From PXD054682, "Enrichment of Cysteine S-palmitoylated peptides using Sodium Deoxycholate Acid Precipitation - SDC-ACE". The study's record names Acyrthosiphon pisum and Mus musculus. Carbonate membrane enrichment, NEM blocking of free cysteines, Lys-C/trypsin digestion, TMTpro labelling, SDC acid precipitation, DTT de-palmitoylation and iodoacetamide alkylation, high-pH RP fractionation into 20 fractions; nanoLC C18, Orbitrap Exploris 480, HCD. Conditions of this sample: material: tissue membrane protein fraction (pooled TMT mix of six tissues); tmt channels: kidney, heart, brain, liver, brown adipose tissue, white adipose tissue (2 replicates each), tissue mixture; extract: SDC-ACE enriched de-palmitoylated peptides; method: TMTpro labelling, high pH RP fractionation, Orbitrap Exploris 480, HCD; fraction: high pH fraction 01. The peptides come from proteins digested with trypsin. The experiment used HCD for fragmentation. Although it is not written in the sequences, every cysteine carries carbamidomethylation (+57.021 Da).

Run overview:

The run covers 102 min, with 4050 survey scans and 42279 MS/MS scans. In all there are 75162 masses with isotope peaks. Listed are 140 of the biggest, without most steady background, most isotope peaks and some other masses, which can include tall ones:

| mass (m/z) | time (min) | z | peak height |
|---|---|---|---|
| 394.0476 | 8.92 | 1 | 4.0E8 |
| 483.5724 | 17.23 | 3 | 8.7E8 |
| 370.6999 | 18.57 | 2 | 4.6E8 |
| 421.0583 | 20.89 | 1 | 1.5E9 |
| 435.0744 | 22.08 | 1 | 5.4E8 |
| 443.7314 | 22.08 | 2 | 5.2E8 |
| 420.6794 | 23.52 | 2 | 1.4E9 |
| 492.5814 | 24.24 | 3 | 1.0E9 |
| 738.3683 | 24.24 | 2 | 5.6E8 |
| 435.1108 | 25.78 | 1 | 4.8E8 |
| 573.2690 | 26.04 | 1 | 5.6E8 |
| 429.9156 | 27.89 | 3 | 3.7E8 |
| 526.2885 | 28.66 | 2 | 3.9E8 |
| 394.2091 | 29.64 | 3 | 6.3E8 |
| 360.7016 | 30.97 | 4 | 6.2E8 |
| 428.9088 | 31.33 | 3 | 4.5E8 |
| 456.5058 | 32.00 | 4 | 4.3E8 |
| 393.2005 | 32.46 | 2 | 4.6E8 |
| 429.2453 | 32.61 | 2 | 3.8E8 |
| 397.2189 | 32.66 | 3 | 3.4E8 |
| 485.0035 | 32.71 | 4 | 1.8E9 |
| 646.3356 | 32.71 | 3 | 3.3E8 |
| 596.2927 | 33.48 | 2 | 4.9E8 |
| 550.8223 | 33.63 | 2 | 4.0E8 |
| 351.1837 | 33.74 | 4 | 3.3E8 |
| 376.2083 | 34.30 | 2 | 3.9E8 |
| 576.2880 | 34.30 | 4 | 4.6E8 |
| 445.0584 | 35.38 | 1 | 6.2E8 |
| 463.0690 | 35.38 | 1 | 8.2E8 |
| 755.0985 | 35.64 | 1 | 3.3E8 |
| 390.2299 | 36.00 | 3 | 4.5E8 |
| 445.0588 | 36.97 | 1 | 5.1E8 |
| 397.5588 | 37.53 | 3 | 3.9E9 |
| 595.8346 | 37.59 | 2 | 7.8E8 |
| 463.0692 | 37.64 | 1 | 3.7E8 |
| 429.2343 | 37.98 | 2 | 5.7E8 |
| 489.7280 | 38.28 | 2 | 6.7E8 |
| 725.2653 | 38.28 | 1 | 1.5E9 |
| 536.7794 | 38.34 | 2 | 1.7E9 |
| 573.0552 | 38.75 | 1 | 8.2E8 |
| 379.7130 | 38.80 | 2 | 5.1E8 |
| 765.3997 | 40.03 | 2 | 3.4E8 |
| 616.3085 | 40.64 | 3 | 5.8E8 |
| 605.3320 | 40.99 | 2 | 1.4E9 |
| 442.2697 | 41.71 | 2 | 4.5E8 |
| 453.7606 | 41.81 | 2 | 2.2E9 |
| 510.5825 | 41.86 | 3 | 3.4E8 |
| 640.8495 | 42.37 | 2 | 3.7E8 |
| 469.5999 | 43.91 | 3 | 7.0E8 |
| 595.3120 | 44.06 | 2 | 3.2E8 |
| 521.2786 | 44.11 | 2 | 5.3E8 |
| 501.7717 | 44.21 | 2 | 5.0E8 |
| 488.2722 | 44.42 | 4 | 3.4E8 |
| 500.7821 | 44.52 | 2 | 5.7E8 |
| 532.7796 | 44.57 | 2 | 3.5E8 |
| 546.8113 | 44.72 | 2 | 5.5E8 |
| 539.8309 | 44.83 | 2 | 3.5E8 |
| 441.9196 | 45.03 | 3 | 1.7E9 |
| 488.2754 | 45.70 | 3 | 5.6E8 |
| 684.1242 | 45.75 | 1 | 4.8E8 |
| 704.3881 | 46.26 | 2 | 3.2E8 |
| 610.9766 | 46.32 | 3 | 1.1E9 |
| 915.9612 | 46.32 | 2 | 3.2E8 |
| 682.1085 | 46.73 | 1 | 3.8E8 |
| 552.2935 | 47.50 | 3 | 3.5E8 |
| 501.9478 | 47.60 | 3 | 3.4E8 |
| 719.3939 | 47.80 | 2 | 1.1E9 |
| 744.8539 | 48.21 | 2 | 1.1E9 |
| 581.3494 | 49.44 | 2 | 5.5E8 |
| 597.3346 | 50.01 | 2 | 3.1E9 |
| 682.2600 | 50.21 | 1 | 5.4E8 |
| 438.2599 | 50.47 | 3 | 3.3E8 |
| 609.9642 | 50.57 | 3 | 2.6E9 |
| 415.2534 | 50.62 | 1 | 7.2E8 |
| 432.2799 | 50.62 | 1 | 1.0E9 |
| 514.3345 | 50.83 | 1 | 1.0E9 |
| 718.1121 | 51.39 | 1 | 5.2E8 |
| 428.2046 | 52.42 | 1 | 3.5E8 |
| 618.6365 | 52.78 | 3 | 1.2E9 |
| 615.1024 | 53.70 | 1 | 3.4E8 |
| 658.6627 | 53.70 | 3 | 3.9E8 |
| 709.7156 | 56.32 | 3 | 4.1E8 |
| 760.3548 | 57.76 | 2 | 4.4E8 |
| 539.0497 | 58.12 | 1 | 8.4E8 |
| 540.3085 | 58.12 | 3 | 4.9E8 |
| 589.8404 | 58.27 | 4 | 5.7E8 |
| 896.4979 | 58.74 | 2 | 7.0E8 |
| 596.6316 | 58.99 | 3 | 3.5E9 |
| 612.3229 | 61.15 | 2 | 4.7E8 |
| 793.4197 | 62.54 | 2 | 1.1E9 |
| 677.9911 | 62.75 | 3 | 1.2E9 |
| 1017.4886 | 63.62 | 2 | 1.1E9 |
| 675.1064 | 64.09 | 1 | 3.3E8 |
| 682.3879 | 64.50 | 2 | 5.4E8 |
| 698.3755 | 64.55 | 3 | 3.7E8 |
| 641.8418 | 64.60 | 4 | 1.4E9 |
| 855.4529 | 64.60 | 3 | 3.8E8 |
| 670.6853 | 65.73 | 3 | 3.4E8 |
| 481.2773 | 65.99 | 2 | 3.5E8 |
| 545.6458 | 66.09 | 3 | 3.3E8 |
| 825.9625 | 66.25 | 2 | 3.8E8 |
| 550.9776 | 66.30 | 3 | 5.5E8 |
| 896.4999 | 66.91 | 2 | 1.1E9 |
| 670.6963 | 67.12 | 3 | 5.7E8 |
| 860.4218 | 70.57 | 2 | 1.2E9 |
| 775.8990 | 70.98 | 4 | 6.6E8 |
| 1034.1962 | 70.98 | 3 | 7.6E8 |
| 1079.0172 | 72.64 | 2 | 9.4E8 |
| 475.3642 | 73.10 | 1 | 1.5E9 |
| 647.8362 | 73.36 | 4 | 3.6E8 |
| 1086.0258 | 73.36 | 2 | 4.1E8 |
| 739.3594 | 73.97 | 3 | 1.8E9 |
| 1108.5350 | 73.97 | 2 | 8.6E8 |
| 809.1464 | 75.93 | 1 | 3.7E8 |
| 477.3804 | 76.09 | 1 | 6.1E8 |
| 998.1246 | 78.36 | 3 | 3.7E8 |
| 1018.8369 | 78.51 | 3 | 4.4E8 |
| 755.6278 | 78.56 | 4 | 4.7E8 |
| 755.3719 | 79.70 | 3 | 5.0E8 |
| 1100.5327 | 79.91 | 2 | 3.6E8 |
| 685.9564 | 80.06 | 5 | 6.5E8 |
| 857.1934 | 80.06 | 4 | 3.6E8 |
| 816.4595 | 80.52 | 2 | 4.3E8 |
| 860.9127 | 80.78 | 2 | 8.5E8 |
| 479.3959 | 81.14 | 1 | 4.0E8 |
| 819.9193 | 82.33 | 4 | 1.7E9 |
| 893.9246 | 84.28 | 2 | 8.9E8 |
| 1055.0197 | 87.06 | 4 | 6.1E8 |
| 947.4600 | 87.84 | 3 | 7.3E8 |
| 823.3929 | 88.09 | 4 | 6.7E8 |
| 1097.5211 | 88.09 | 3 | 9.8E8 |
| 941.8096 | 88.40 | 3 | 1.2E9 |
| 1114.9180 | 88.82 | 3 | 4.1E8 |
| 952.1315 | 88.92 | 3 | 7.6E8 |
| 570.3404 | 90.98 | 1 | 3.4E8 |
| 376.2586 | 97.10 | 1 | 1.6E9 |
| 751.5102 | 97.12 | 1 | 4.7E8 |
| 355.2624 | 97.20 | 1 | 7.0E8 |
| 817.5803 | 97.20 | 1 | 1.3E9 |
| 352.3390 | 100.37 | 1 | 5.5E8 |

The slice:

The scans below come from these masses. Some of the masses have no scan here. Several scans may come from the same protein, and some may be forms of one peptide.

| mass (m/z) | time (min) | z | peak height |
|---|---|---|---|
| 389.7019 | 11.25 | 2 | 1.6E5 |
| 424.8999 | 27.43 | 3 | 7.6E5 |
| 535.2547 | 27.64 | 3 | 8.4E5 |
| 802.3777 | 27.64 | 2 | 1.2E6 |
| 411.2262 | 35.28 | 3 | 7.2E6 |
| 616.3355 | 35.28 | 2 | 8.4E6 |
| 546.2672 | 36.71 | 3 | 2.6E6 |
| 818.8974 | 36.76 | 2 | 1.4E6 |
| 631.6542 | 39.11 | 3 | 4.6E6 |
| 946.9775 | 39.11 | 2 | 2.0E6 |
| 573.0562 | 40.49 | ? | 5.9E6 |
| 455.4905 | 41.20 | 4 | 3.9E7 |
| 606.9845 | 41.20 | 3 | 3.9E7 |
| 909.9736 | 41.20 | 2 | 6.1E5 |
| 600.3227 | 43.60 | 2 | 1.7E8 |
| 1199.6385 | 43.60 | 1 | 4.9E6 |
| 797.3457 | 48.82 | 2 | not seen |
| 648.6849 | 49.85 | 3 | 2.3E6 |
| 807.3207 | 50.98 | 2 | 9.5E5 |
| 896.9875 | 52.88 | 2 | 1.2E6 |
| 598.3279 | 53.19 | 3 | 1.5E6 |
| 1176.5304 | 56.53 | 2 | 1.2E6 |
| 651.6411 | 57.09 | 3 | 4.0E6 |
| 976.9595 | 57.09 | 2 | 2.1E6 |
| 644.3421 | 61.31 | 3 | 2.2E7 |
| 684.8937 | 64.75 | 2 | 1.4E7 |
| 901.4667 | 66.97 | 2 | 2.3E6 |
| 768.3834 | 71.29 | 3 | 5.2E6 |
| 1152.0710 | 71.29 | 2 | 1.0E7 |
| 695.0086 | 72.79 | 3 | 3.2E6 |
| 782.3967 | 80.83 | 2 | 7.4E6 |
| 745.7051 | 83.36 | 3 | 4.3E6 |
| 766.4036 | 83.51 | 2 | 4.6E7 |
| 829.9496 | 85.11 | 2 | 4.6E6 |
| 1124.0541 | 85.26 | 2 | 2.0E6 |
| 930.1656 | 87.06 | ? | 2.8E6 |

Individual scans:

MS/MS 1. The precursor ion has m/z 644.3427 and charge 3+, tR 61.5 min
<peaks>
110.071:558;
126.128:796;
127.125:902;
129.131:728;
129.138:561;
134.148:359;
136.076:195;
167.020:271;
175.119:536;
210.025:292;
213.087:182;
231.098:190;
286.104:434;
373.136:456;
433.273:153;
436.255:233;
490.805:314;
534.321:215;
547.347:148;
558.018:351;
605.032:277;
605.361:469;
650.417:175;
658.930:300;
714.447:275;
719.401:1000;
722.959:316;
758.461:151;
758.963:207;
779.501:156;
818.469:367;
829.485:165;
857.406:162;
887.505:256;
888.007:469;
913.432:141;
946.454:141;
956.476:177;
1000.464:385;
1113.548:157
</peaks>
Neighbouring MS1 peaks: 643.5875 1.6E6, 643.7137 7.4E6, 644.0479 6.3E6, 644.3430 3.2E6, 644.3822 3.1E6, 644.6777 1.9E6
Matched peaks: -
Ranking: unknown

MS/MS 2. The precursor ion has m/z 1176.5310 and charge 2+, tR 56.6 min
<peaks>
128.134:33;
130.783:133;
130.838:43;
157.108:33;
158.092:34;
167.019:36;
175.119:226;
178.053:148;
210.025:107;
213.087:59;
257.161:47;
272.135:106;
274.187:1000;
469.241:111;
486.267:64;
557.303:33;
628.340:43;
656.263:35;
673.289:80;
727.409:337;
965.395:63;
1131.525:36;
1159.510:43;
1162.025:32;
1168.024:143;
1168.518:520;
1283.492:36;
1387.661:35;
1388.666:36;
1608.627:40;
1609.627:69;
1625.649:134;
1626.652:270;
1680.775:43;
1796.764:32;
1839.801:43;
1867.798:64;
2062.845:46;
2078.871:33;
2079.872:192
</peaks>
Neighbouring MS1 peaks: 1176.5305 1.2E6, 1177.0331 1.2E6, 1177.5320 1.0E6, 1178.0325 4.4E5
Matched peaks: 175.119 is y1; 274.187 is y2; 486.267 is y4; 557.303 is y5; 628.340 is y6; 727.409 is y7; 1387.661 is y13; 272.135 is b2; 673.289 is b6; 965.395 is b8; 1283.492 is b11; 1625.649 is b14; 2078.871 is b19; 157.108 is y1-H2O; 158.092 is y1-NH3; 257.161 is y2-NH3; 469.241 is y4-NH3; 656.263 is b6-NH3; 1608.627 is b14-NH3; 1168.024 is prec-NH3 2+; 213.087 is internal PD; 1388.666 is y13 isotope; 1609.627 is b14-NH3 isotope
Ranking:
1) RDQSGEYECSALNDVAAPDVR	firm

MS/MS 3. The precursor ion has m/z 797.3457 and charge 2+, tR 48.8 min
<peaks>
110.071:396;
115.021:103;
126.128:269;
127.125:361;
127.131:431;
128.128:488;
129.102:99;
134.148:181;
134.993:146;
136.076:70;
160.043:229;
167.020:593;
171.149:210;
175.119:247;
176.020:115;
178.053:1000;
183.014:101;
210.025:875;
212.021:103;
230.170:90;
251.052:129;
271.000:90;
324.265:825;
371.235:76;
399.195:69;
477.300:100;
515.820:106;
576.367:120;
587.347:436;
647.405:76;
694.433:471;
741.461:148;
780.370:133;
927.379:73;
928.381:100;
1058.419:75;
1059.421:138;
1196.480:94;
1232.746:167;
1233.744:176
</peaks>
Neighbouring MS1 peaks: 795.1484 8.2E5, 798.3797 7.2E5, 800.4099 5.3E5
Matched peaks: 175.119 is y1; 927.379 is y6; 1058.419 is y7; 399.195 is b4; 110.071 is imm. H; 136.076 is imm. Y
Ranking:
1) VNGQHMCEYYHR	tentative

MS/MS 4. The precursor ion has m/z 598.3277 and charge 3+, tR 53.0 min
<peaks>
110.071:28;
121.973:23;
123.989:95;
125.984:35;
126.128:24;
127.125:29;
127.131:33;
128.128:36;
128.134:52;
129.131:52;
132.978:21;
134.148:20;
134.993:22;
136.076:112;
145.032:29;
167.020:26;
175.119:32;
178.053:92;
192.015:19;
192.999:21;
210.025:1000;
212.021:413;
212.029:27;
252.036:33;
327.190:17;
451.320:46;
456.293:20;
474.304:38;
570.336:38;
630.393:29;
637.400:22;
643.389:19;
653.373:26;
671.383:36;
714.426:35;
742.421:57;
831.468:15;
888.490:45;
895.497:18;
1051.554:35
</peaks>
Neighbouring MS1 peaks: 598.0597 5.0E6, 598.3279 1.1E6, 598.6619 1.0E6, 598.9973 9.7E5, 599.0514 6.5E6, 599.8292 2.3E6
Matched peaks: 175.119 is y1; 474.304 is y4; 630.393 is y6; 831.468 is y8; 888.490 is y9; 1051.554 is y10; 456.293 is b4; 570.336 is b5; 671.383 is b6; 742.421 is b7; 653.373 is b6-H2O; 327.190 is b6-H2O 2+; 643.389 is a6; 714.426 is a7; 136.076 is imm. Y
Ranking:
1) RVTVNTAYGSNGVSVLR	firm

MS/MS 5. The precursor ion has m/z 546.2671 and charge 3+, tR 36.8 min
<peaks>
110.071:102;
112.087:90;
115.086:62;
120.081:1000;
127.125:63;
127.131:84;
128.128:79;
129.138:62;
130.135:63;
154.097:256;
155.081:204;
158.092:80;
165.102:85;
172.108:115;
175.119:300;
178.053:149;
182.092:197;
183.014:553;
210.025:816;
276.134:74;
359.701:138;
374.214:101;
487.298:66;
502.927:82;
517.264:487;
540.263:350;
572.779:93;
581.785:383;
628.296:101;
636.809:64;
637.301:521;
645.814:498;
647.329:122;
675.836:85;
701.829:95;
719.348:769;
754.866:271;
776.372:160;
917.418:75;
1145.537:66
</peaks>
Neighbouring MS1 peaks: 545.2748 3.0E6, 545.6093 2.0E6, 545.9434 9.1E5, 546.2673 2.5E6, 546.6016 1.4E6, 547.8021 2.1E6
Matched peaks: 175.119 is y1; 374.214 is y3; 487.298 is y4; 647.329 is y5; 776.372 is y6; 517.264 is y8 2+; 581.785 is y9 2+; 645.814 is y10 2+; 719.348 is y11 2+; 754.866 is y12 2+; 158.092 is y1-NH3; 1145.537 is y9-NH3; 572.779 is y9-H2O 2+; 636.809 is y10-H2O 2+; 637.301 is y10-NH3 2+; 182.092 is b2-H2O; 172.108 is a2; 540.263 is prec-H2O 3+; 276.134 is internal FQ; 112.087 is imm. R-NH3; 120.081 is imm. F
Ranking:
1) QAFQETRECIQAR	firm

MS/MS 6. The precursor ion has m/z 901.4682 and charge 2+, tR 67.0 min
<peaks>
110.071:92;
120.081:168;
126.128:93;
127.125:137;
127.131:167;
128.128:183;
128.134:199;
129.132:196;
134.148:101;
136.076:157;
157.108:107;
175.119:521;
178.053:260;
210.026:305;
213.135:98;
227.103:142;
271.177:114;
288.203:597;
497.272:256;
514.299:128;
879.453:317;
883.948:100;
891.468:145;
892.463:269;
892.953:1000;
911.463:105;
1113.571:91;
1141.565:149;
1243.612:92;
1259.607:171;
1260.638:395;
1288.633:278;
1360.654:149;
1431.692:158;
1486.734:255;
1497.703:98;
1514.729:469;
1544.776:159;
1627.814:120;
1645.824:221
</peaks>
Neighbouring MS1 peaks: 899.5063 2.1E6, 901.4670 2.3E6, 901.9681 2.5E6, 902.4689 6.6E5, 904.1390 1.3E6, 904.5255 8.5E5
Matched peaks: 175.119 is y1; 288.203 is y2; 514.299 is y4; 911.463 is y7; 1259.607 is y10; 1360.654 is y11; 1431.692 is y12; 1544.776 is y13; 1645.824 is y14; 891.468 is b8; 1141.565 is b10; 1288.633 is b11; 1514.729 is b13; 1627.814 is b14; 157.108 is y1-H2O; 271.177 is y2-NH3; 497.272 is y4-NH3; 1497.703 is b13-NH3; 1113.571 is a10; 1260.638 is a11; 1486.734 is a13; 892.463 is prec-H2O 2+; 892.953 is prec-NH3 2+; 227.103 is internal PE; 120.081 is imm. F; 136.076 is imm. Y
Ranking:
1) RTLATGYQYSFPELR	firm

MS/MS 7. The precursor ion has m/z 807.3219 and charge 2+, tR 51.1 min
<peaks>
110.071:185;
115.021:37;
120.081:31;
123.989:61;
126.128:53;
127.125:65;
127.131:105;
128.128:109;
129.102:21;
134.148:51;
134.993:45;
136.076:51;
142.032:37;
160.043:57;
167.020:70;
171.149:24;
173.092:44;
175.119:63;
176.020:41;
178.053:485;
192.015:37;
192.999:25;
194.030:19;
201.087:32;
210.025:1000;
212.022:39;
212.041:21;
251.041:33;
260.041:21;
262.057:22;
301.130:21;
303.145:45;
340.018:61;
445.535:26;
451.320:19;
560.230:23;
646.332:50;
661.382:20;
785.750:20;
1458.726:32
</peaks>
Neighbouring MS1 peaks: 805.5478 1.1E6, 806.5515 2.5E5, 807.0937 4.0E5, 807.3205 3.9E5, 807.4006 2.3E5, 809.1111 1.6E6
Matched peaks: -
Ranking: no confident match

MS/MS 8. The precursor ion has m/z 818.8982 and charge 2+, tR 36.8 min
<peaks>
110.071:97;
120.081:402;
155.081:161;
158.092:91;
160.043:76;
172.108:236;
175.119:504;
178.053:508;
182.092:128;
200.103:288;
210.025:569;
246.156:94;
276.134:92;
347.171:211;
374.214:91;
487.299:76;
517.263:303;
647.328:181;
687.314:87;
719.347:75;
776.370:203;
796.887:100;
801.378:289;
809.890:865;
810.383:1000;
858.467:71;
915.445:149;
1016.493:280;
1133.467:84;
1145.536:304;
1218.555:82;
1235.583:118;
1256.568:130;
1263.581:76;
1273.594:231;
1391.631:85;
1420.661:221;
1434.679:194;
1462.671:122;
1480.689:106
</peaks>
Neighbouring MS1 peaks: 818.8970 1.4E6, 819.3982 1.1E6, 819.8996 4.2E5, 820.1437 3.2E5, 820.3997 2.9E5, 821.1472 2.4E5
The same neutral mass as scan 5, at another charge and at about the same time. The peaks in common include that scan's y1, y3, y4, y5, y6, y8 2+ and y11 2+.
Matched peaks: 175.119 is y1; 246.156 is y2; 374.214 is y3; 487.299 is y4; 647.328 is y5; 776.370 is y6; 517.263 is y8 2+; 719.347 is y11 2+; 200.103 is b2; 347.171 is b3; 1263.581 is b10; 1391.631 is b11; 1462.671 is b12; 158.092 is y1-NH3; 915.445 is y7-NH3; 1016.493 is y8-NH3; 1145.536 is y9-NH3; 1273.594 is y10-NH3; 1420.661 is y11-NH3; 182.092 is b2-H2O; 687.314 is b6-H2O; 1133.467 is b9-NH3; 172.108 is a2; 1235.583 is a10; 1434.679 is a12; 809.890 is prec-H2O 2+; 810.383 is prec-NH3 2+; 276.134 is internal FQ; 120.081 is imm. F
Ranking:
1) QAFQETRECIQAR	firm

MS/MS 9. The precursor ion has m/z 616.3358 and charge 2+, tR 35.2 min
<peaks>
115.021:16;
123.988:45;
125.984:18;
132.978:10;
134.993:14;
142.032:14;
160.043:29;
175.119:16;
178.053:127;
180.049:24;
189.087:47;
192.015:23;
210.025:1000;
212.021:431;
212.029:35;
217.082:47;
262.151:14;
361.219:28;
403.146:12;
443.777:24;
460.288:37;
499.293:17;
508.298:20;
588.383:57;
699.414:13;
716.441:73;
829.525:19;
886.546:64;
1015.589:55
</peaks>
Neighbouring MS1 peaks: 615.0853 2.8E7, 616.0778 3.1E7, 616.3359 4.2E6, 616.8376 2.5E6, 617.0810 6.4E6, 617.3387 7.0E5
Matched peaks: 175.119 is y1; 262.151 is y2; 361.219 is y3; 460.288 is y4; 588.383 is y5; 716.441 is y6; 829.525 is y7; 886.546 is y8; 443.777 is y8 2+; 1015.589 is y9; 508.298 is y9 2+; 217.082 is b2; 403.146 is b4; 699.414 is y6-NH3; 499.293 is y9-H2O 2+; 189.087 is a2
Ranking:
1) SEEGLQKVVSR	firm

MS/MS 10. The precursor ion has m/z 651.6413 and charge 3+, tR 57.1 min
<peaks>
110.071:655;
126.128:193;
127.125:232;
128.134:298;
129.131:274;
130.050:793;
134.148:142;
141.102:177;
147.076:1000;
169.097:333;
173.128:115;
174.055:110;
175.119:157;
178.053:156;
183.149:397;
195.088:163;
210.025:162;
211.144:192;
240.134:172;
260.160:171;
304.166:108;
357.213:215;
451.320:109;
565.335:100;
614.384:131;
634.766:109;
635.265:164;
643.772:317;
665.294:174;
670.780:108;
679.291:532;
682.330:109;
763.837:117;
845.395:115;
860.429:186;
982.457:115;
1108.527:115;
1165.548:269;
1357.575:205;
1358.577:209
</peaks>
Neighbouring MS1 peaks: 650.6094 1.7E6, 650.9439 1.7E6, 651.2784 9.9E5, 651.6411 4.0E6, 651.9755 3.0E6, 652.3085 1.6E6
Matched peaks: 147.076 is y1; 260.160 is y2; 357.213 is y3; 1108.527 is y11; 682.330 is b5; 845.395 is b6; 982.457 is b7; 643.772 is b10 2+; 1357.575 is b11; 679.291 is b11 2+; 130.050 is y1-NH3; 634.766 is b10-H2O 2+; 635.265 is b10-NH3 2+; 670.780 is b11-NH3 2+; 304.166 is a2; 141.102 is internal AP-CO; 169.097 is internal AP; 183.149 is internal PL-CO; 211.144 is internal PL; 240.134 is internal APA; 110.071 is imm. H; 1358.577 is b11 isotope
Ranking:
1) W(diox)LNVHYHCSGAPAAPLQ	good

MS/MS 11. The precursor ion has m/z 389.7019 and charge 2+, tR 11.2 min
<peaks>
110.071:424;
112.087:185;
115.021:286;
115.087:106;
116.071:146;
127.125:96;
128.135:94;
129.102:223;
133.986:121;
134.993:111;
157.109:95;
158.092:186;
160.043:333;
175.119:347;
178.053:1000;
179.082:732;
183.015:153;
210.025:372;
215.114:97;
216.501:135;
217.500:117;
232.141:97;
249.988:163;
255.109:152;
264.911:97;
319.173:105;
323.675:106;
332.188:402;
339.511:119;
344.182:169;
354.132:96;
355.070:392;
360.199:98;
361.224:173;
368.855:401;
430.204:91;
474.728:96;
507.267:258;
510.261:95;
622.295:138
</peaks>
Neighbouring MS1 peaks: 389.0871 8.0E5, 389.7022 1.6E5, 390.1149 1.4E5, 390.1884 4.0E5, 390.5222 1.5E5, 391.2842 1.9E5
Matched peaks: 175.119 is y1; 232.141 is y2; 622.295 is y6; 157.109 is y1-H2O; 158.092 is y1-NH3; 215.114 is y2-NH3; 112.087 is imm. R-NH3
Ranking:
1) REGGFGR	fair

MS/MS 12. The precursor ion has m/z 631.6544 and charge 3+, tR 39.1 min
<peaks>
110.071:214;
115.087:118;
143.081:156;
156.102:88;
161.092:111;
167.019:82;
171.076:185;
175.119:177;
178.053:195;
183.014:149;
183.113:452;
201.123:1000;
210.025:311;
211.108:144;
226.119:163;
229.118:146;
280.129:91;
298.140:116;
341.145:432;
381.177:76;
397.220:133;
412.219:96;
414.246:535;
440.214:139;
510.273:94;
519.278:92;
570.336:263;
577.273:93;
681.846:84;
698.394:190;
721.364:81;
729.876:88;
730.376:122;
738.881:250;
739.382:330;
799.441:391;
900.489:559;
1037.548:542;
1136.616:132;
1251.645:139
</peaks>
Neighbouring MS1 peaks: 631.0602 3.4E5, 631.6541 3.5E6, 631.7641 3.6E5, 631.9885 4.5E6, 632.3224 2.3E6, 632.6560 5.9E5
Matched peaks: 175.119 is y1; 414.246 is y4; 570.336 is y6; 698.394 is y7; 799.441 is y8; 900.489 is y9; 1037.548 is y10; 519.278 is y10 2+; 1136.616 is y11; 1251.645 is y12; 738.881 is y14 2+; 229.118 is b2; 397.220 is y4-NH3; 510.273 is y10-H2O 2+; 681.846 is y13-NH3 2+; 729.876 is y14-H2O 2+; 211.108 is b2-H2O; 298.140 is b3-H2O; 201.123 is a2; 115.087 is internal AA-CO; 143.081 is internal AA; 226.119 is internal PQ; 341.145 is internal PQD; 440.214 is internal PQDV; 577.273 is internal PQDVH; 110.071 is imm. H; 730.376 is y14-H2O 2+ isotope; 739.382 is y14 2+ isotope
Ranking:
1) EVSTPQDVHTTQGVPAAR	firm

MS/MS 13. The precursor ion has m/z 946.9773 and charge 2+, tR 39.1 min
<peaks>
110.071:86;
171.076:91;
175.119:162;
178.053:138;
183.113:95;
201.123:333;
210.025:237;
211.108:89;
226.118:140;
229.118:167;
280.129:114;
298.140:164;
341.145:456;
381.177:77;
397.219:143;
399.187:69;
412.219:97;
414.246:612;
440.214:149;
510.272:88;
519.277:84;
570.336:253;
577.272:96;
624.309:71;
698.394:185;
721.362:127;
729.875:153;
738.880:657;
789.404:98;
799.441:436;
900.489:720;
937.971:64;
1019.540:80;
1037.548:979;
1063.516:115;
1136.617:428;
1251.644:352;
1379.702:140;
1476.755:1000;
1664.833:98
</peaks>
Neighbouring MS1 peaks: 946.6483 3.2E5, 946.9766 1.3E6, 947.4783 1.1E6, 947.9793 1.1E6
The same neutral mass as scan 12, at another charge and at about the same time. The peaks in common include that scan's y7, y8, y9, y10, y10 2+, y11, y12 and y14 2+.
Matched peaks: 175.119 is y1; 414.246 is y4; 570.336 is y6; 698.394 is y7; 799.441 is y8; 900.489 is y9; 1037.548 is y10; 519.277 is y10 2+; 1136.617 is y11; 1251.644 is y12; 1379.702 is y13; 1476.755 is y14; 738.880 is y14 2+; 789.404 is y15 2+; 1664.833 is y16; 229.118 is b2; 397.219 is y4-NH3; 1019.540 is y10-H2O; 510.272 is y10-H2O 2+; 729.875 is y14-H2O 2+; 211.108 is b2-H2O; 298.140 is b3-H2O; 399.187 is b4-H2O; 201.123 is a2; 937.971 is prec-H2O 2+; 226.118 is internal PQ; 341.145 is internal PQD; 440.214 is internal PQDV; 577.272 is internal PQDVH; 110.071 is imm. H
Ranking:
1) EVSTPQDVHTTQGVPAAR	firm

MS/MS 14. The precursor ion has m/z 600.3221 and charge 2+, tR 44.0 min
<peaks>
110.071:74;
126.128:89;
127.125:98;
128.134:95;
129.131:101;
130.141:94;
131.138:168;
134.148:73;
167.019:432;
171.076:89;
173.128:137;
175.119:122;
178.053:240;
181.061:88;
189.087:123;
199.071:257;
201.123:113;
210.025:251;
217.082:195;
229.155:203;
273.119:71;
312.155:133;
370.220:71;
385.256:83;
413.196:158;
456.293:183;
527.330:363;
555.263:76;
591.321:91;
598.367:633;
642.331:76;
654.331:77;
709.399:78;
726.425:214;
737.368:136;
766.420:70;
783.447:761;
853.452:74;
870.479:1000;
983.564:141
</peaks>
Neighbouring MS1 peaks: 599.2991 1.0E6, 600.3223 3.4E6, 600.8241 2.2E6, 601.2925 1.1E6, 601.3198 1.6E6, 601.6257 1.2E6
Matched peaks: 229.155 is y2; 385.256 is y3; 456.293 is y4; 527.330 is y5; 598.367 is y6; 726.425 is y7; 783.447 is y8; 870.479 is y9; 983.564 is y10; 217.082 is b2; 709.399 is y7-NH3; 766.420 is y8-NH3; 853.452 is y9-NH3; 199.071 is b2-H2O; 312.155 is b3-H2O; 189.087 is a2; 591.321 is prec-H2O 2+; 173.128 is internal SL-CO; 201.123 is internal SL; 273.119 is internal SGQ; 370.220 is internal AAAR
Ranking:
1) ESLSGQAAARPL	firm

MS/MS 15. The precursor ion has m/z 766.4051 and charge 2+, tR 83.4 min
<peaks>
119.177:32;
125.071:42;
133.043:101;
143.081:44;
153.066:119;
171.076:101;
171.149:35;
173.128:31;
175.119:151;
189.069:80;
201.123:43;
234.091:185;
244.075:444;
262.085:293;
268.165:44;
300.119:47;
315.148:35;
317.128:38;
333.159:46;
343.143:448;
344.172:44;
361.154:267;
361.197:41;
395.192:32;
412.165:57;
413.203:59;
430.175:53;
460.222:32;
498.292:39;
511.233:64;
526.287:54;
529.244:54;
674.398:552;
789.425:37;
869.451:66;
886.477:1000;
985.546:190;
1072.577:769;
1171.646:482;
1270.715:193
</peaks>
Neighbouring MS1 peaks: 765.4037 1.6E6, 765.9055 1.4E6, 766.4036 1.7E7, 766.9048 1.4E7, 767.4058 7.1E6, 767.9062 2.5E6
Matched peaks: 175.119 is y1; 361.197 is y2; 674.398 is y5; 789.425 is y6; 886.477 is y7; 985.546 is y8; 1072.577 is y9; 1171.646 is y10; 1270.715 is y11; 262.085 is b2; 361.154 is b3; 460.222 is b4; 344.172 is y2-NH3; 869.451 is y7-NH3; 244.075 is b2-H2O; 343.143 is b3-H2O; 529.244 is b5-H2O; 133.043 is a1; 234.091 is a2; 333.159 is a3; 173.128 is internal TV-CO; 201.123 is internal TV; 300.119 is internal PDS; 413.203 is internal PDSL; 526.287 is internal PDSLL
Ranking:
1) CTVVSVPDSLLWR	good

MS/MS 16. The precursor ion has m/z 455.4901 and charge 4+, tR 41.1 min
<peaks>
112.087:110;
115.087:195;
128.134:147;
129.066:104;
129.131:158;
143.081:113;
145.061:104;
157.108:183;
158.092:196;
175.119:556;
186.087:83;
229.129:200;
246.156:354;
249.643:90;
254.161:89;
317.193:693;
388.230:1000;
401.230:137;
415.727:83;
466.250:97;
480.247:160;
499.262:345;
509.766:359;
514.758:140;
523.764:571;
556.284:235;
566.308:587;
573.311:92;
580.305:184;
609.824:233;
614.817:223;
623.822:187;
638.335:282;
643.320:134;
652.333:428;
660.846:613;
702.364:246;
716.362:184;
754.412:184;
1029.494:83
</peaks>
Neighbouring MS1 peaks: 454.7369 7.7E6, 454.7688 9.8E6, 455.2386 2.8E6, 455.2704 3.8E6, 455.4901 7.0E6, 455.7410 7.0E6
Matched peaks: 175.119 is y1; 246.156 is y2; 317.193 is y3; 388.230 is y4; 573.311 is y6; 254.161 is b2; 401.230 is b3; 415.727 is b6 2+; 480.247 is b7 2+; 523.764 is b8 2+; 580.305 is b9 2+; 623.822 is b10 2+; 652.333 is b11 2+; 716.362 is b12 2+; 157.108 is y1-H2O; 158.092 is y1-NH3; 229.129 is y2-NH3; 499.262 is y5-NH3; 556.284 is y6-NH3; 643.320 is y7-NH3; 1029.494 is b8-NH3; 514.758 is b8-H2O 2+; 614.817 is b10-H2O 2+; 115.087 is internal AA-CO; 143.081 is internal AA; 145.061 is internal SG; 186.087 is internal GQ; 112.087 is imm. R-NH3
Ranking:
1) RPFLCRESLSGQAAAR	firm

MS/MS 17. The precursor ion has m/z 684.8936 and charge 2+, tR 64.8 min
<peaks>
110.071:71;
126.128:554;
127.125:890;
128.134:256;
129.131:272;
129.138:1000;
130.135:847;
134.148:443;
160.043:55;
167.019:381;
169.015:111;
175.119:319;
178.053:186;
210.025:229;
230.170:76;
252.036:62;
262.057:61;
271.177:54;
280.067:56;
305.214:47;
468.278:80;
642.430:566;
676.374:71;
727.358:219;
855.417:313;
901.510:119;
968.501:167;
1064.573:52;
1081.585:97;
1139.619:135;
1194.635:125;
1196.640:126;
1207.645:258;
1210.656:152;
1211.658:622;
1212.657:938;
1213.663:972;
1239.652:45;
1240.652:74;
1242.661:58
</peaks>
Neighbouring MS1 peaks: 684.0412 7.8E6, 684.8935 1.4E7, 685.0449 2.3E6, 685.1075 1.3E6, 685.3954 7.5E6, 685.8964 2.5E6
Matched peaks: -
Ranking: unidentified

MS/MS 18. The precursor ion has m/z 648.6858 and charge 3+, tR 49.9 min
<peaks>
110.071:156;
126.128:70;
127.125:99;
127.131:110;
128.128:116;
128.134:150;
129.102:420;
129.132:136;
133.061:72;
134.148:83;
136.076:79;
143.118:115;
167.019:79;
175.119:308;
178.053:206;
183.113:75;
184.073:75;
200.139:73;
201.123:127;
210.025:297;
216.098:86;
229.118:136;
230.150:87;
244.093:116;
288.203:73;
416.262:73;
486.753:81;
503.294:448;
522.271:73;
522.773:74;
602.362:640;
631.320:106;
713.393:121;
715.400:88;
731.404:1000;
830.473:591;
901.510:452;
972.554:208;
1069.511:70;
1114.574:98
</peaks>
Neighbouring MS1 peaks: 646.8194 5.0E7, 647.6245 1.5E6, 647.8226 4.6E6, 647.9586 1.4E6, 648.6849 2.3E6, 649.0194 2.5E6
Matched peaks: 175.119 is y1; 288.203 is y2; 416.262 is y3; 503.294 is y4; 602.362 is y5; 731.404 is y6; 830.473 is y7; 901.510 is y8; 972.554 is y9; 230.150 is b2; 715.400 is b6; 486.753 is b8 2+; 522.271 is b9 2+; 1114.574 is b10; 713.393 is y6-H2O; 201.123 is internal ID-CO; 216.098 is internal SQ; 229.118 is internal ID; 244.093 is internal DQ; 522.773 is b9 2+ isotope
Ranking:
1) TKKEIDQEAAVEVSQLR	firm

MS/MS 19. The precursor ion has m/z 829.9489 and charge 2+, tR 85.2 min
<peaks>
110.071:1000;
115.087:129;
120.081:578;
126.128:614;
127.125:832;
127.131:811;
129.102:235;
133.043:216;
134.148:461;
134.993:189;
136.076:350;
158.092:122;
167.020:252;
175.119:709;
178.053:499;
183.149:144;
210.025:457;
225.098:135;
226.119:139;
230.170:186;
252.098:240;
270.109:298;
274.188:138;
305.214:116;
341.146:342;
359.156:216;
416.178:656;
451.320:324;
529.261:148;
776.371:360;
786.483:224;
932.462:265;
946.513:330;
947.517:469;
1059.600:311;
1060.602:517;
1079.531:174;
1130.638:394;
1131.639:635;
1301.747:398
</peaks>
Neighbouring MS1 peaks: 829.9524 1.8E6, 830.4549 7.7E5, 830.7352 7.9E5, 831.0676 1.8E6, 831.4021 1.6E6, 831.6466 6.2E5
Matched peaks: 175.119 is y1; 274.188 is y2; 786.483 is y7; 946.513 is y8; 1059.600 is y9; 1130.638 is y10; 359.156 is b4; 416.178 is b5; 529.261 is b6; 158.092 is y1-NH3; 270.109 is b3-H2O; 341.146 is b4-H2O; 133.043 is imm. C(cam)
Ranking:
1) (ac)-ASSAGLALCAQTLVVR	firm

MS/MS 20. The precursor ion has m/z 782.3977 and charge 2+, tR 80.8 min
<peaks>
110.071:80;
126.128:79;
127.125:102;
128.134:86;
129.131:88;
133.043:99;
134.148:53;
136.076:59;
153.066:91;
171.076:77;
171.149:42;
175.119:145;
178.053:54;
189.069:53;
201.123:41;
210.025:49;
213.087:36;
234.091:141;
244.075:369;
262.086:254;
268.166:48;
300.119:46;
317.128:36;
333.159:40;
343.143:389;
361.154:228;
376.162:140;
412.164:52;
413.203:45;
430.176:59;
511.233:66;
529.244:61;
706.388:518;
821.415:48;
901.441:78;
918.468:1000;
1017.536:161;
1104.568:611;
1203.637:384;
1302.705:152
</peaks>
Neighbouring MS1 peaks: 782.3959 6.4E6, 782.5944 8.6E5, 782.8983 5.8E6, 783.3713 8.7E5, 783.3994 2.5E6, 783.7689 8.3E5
Relative to scan 15, this peptide measures about 31.99 Da heavier. Recurring here: scan 15's b2, b3 and y1. Moved by the same mass: scan 15's y5 to 706.388, y6 to 821.415, y7 to 918.468, y8 to 1017.536, y9 to 1104.568.
Matched peaks: 175.119 is y1; 706.388 is y5; 821.415 is y6; 918.468 is y7; 1017.536 is y8; 1104.568 is y9; 1203.637 is y10; 1302.705 is y11; 262.086 is b2; 361.154 is b3; 376.162 is y2-NH3; 901.441 is y7-NH3; 244.075 is b2-H2O; 343.143 is b3-H2O; 529.244 is b5-H2O; 133.043 is a1; 234.091 is a2; 333.159 is a3; 201.123 is internal TV; 213.087 is internal PD; 300.119 is internal PDS; 413.203 is internal PDSL
Ranking:
1) CTVVSVPDSLLW(diox)R	good

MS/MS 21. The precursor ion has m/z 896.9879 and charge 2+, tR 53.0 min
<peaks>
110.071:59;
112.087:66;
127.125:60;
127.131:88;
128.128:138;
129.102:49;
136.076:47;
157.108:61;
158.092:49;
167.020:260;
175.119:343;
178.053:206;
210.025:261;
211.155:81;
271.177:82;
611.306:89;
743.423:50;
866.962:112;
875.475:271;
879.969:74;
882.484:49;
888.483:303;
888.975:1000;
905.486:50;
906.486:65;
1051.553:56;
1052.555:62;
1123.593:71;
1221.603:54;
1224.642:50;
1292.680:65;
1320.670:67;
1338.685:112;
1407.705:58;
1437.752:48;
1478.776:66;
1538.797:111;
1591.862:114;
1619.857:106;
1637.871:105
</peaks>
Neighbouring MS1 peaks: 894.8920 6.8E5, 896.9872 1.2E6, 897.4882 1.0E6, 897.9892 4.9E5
The same neutral mass as scan 4, at another charge and at about the same time. The peaks in common include that scan's y1, y9 and y10.
Matched peaks: 175.119 is y1; 888.483 is y9; 1051.553 is y10; 905.486 is b8; 157.108 is y1-H2O; 158.092 is y1-NH3; 271.177 is y2-NH3; 1320.670 is y13-NH3; 1619.857 is y16-NH3; 112.087 is imm. R-NH3; 136.076 is imm. Y; 1052.555 is y10 isotope
Ranking:
1) RVTVNTAYGSNGVSVLR	tentative

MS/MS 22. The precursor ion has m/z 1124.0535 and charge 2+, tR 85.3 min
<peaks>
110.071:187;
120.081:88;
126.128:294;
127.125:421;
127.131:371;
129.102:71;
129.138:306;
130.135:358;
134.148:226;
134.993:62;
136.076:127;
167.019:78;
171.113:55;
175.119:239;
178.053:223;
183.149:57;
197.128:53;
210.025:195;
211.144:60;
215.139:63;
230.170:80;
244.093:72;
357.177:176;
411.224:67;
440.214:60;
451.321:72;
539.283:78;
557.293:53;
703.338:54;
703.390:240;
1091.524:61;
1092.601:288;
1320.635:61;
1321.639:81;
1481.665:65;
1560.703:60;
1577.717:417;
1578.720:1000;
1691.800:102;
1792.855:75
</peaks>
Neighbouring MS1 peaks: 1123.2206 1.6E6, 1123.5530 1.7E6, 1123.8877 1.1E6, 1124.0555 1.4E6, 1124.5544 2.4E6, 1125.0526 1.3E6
Matched peaks: 175.119 is y1; 703.390 is y6; 1091.524 is y9; 1320.635 is y12; 1577.717 is y14; 171.113 is b2; 357.177 is b4; 557.293 is b6; 1560.703 is y14-NH3; 539.283 is b6-H2O; 244.093 is internal GAD; 1321.639 is y12 isotope
Ranking:
1) LGADVTLPCGTASWDAAVTWR	good

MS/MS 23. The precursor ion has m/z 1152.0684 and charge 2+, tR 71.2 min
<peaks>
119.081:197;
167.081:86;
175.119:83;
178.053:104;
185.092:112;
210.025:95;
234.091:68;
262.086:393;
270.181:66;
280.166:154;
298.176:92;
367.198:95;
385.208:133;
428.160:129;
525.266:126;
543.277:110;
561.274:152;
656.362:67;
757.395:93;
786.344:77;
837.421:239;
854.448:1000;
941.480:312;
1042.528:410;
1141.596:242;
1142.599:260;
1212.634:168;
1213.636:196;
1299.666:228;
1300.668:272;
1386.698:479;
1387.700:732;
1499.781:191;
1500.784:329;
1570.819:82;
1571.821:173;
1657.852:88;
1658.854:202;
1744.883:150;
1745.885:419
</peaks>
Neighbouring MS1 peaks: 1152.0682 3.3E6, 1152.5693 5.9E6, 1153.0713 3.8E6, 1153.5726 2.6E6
Matched peaks: 175.119 is y1; 561.274 is y5; 757.395 is y7; 854.448 is y8; 941.480 is y9; 1042.528 is y10; 1141.596 is y11; 1212.634 is y12; 1299.666 is y13; 1386.698 is y14; 1499.781 is y15; 1570.819 is y16; 1657.852 is y17; 1744.883 is y18; 262.086 is b2; 837.421 is y8-NH3; 428.160 is b4-H2O; 786.344 is b8-H2O; 234.091 is a2; 167.081 is internal PS-H2O; 185.092 is internal PS; 280.166 is internal PSI-H2O; 298.176 is internal PSI; 385.208 is internal PSIS; 543.277 is internal PSISSA; 1142.599 is y11 isotope; 1213.636 is y12 isotope; 1300.668 is y13 isotope; 1387.700 is y14 isotope; 1500.784 is y15 isotope
Ranking:
1) TCPSISSAISSAVTSPPVGNQSR	firm

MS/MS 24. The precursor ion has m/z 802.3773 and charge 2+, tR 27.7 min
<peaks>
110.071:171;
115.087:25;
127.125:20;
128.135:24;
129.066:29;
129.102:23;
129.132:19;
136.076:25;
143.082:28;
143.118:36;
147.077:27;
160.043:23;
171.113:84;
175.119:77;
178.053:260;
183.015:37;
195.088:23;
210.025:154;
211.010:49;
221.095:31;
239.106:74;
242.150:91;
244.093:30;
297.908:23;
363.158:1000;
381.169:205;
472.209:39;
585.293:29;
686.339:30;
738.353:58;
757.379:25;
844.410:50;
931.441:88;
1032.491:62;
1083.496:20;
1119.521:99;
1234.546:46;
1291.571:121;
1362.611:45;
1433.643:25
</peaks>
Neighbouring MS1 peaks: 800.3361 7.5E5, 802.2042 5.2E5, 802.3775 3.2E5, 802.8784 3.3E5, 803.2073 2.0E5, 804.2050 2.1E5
Matched peaks: 175.119 is y1; 472.209 is y3; 585.293 is y4; 686.339 is y5; 757.379 is y6; 844.410 is y7; 931.441 is y8; 1032.491 is y9; 1119.521 is y10; 1234.546 is y11; 1291.571 is y12; 1362.611 is y13; 1433.643 is y14; 171.113 is b2; 242.150 is b3; 143.118 is a2; 244.093 is internal AGD; 110.071 is imm. H
Ranking:
1) VAAAGDSTSSATLHCR	firm

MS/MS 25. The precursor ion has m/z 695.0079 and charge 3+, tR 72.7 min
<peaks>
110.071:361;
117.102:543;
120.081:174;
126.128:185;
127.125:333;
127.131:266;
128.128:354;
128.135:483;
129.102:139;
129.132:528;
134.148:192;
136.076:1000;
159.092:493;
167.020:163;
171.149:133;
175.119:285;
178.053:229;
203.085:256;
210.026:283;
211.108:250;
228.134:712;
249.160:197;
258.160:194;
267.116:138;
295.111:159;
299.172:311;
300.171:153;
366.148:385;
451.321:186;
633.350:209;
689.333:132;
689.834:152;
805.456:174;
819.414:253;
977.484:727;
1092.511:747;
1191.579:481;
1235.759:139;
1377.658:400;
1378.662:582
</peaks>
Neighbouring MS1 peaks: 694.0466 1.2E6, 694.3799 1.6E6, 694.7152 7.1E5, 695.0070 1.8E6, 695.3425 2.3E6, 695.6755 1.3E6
Matched peaks: 633.350 is y5; 819.414 is y7; 977.484 is y9; 1092.511 is y10; 1191.579 is y11; 1377.658 is y12; 689.333 is y12 2+; 228.134 is b2; 299.172 is b3; 129.102 is y1-H2O; 211.108 is b2-NH3; 203.085 is internal AM; 267.116 is internal MY-CO; 295.111 is internal MY; 300.171 is internal IW; 366.148 is internal AMY; 136.076 is imm. Y; 159.092 is imm. W; 689.834 is y12 2+ isotope; 1378.662 is y12 isotope
Ranking:
1) VQAMYIWVDGTGEGLRCK	good

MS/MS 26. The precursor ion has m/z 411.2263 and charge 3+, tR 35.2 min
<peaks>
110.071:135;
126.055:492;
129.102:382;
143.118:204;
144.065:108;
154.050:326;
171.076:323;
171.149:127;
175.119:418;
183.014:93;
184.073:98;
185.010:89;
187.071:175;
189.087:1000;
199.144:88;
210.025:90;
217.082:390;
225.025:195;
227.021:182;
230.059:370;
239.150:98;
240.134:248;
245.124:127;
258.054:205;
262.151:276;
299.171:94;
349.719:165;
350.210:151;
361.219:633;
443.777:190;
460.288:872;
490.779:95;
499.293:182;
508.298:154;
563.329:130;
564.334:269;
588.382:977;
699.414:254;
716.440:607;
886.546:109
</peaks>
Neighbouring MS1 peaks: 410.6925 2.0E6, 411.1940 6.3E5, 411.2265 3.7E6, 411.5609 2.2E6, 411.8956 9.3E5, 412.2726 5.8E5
The same neutral mass as scan 9, at another charge and at about the same time. Shared peaks include scan 9's y2, y3, y4, y5, y6, y8, y8 2+ and y9 2+.
Matched peaks: 175.119 is y1; 262.151 is y2; 361.219 is y3; 460.288 is y4; 588.382 is y5; 716.440 is y6; 886.546 is y8; 443.777 is y8 2+; 508.298 is y9 2+; 217.082 is b2; 245.124 is y2-NH3; 699.414 is y6-NH3; 349.719 is y6-H2O 2+; 350.210 is y6-NH3 2+; 499.293 is y9-H2O 2+; 189.087 is a2; 171.149 is internal VV-CO; 187.071 is internal EG; 199.144 is internal VV; 299.171 is internal GLQ
Ranking:
1) SEEGLQKVVSR	firm

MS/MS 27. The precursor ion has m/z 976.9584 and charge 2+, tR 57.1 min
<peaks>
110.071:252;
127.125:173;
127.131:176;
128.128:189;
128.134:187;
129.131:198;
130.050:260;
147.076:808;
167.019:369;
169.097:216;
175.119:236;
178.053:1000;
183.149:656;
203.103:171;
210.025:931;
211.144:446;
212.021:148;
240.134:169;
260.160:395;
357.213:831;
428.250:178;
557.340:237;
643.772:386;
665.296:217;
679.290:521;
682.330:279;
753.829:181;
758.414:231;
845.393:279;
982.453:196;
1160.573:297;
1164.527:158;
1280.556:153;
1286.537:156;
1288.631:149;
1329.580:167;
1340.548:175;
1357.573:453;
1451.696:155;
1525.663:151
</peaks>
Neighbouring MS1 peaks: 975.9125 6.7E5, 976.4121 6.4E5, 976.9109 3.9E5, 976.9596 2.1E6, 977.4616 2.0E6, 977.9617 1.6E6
The same neutral mass as scan 10, in a different charge state and at about the same time. Shared peaks include scan 10's b6, b7, b10 2+, b11, b11 2+, y1, y2 and y3.
Matched peaks: 147.076 is y1; 260.160 is y2; 357.213 is y3; 428.250 is y4; 682.330 is b5; 845.393 is b6; 982.453 is b7; 1286.537 is b10; 643.772 is b10 2+; 1357.573 is b11; 679.290 is b11 2+; 1525.663 is b13; 130.050 is y1-NH3; 1340.548 is b11-NH3; 1329.580 is a11; 169.097 is internal AP; 183.149 is internal PL-CO; 211.144 is internal PL; 240.134 is internal APA; 110.071 is imm. H
Ranking:
1) W(diox)LNVHYHCSGAPAAPLQ	good

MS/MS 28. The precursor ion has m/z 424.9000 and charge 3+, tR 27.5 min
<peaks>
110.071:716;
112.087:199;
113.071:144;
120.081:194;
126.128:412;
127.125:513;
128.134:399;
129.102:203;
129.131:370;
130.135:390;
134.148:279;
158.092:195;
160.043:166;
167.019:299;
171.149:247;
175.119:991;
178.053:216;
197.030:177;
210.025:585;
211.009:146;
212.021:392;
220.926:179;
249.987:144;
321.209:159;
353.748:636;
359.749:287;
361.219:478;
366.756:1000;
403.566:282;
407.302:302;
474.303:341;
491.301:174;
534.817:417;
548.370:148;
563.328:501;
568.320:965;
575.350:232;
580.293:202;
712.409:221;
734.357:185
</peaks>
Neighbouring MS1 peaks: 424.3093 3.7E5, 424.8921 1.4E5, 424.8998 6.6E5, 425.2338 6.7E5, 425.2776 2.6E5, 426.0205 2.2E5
Matched peaks: 175.119 is y1; 361.219 is y3; 474.303 is y4; 575.350 is y5; 712.409 is y6; 491.301 is y8 2+; 534.817 is y9 2+; 563.328 is y10 2+; 158.092 is y1-NH3; 403.566 is prec-CH4SO 3+; 110.071 is imm. H; 112.087 is imm. R-NH3
Ranking:
1) M(ox)GSIRHTISVR	firm

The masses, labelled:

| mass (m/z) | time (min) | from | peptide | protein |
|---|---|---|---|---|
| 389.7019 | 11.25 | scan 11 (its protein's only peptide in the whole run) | REGGFGR (uncertain) | Eukaryotic translation initiation factor 3 subunit A (A0A8R1W097), if the peptide is right (rests on one peptide) |
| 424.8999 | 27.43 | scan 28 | M(ox)GSIRHTISVR | Nfasc |
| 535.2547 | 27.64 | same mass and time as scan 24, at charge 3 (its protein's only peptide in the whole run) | VAAAGDSTSSATLHCR | Nphs1 (rests on one peptide) |
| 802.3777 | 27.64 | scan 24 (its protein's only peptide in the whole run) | VAAAGDSTSSATLHCR | Nphs1 (rests on one peptide) |
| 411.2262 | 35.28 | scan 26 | SEEGLQKVVSR | Hsd11b1 |
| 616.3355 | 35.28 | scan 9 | SEEGLQKVVSR | Hsd11b1 |
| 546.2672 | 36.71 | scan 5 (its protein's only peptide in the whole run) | QAFQETRECIQAR | Adcy5 (rests on one peptide) |
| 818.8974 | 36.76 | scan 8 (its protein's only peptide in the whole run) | QAFQETRECIQAR | Adcy5 (rests on one peptide) |
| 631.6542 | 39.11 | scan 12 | EVSTPQDVHTTQGVPAAR | Vps13c |
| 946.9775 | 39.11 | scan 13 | EVSTPQDVHTTQGVPAAR | Vps13c |
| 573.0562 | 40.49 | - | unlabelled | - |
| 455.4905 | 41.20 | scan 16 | RPFLCRESLSGQAAAR | Uqcrfs1 |
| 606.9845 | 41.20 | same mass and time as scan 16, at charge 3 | RPFLCRESLSGQAAAR | Uqcrfs1 |
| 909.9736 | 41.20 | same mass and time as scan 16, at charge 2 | RPFLCRESLSGQAAAR | Uqcrfs1 |
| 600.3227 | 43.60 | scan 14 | ESLSGQAAARPL | Uqcrfs1 |
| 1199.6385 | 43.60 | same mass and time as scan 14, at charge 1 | ESLSGQAAARPL | Uqcrfs1 |
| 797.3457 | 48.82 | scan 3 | VNGQHMCEYYHR (only a guess) | Lgals9, if the peptide is right |
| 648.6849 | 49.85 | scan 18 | TKKEIDQEAAVEVSQLR | Uqcrfs1 |
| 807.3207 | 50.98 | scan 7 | unlabelled | - |
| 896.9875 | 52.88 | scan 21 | RVTVNTAYGSNGVSVLR (uncertain) | Nptn, if the peptide is right |
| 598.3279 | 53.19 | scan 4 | RVTVNTAYGSNGVSVLR | Nptn |
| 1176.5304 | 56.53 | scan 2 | RDQSGEYECSALNDVAAPDVR | Opcml |
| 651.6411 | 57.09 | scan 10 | W(diox)LNVHYHCSGAPAAPLQ | Camk2g |
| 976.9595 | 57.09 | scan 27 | W(diox)LNVHYHCSGAPAAPLQ | Camk2g |
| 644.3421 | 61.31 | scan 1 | unlabelled | - |
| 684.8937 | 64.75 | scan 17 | unlabelled | - |
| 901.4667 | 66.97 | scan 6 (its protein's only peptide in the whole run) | RTLATGYQYSFPELR | Sdr39u1 (rests on one peptide) |
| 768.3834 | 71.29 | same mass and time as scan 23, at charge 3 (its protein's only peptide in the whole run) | TCPSISSAISSAVTSPPVGNQSR | Atp2b4 (rests on one peptide) |
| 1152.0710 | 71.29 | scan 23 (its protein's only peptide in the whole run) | TCPSISSAISSAVTSPPVGNQSR | Atp2b4 (rests on one peptide) |
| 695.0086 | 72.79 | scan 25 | VQAMYIWVDGTGEGLRCK | Glul |
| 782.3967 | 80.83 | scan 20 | CTVVSVPDSLLW(diox)R | Kctd12 |
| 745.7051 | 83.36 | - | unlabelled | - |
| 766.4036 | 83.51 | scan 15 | CTVVSVPDSLLWR | Kctd12 |
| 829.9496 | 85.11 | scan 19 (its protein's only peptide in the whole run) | (ac)-ASSAGLALCAQTLVVR | Wdr4 (rests on one peptide) |
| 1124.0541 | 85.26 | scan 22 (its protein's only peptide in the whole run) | LGADVTLPCGTASWDAAVTWR | Cntfr (rests on one peptide) |
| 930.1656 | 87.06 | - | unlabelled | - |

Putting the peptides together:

- Scans 14, 16 and 18: 3 peptides of Cytochrome b-c1 complex subunit Rieske, mitochondrial (Uqcrfs1, Q9CR68). These scans cover residues 47-64 and 180-196 of its 274 residues.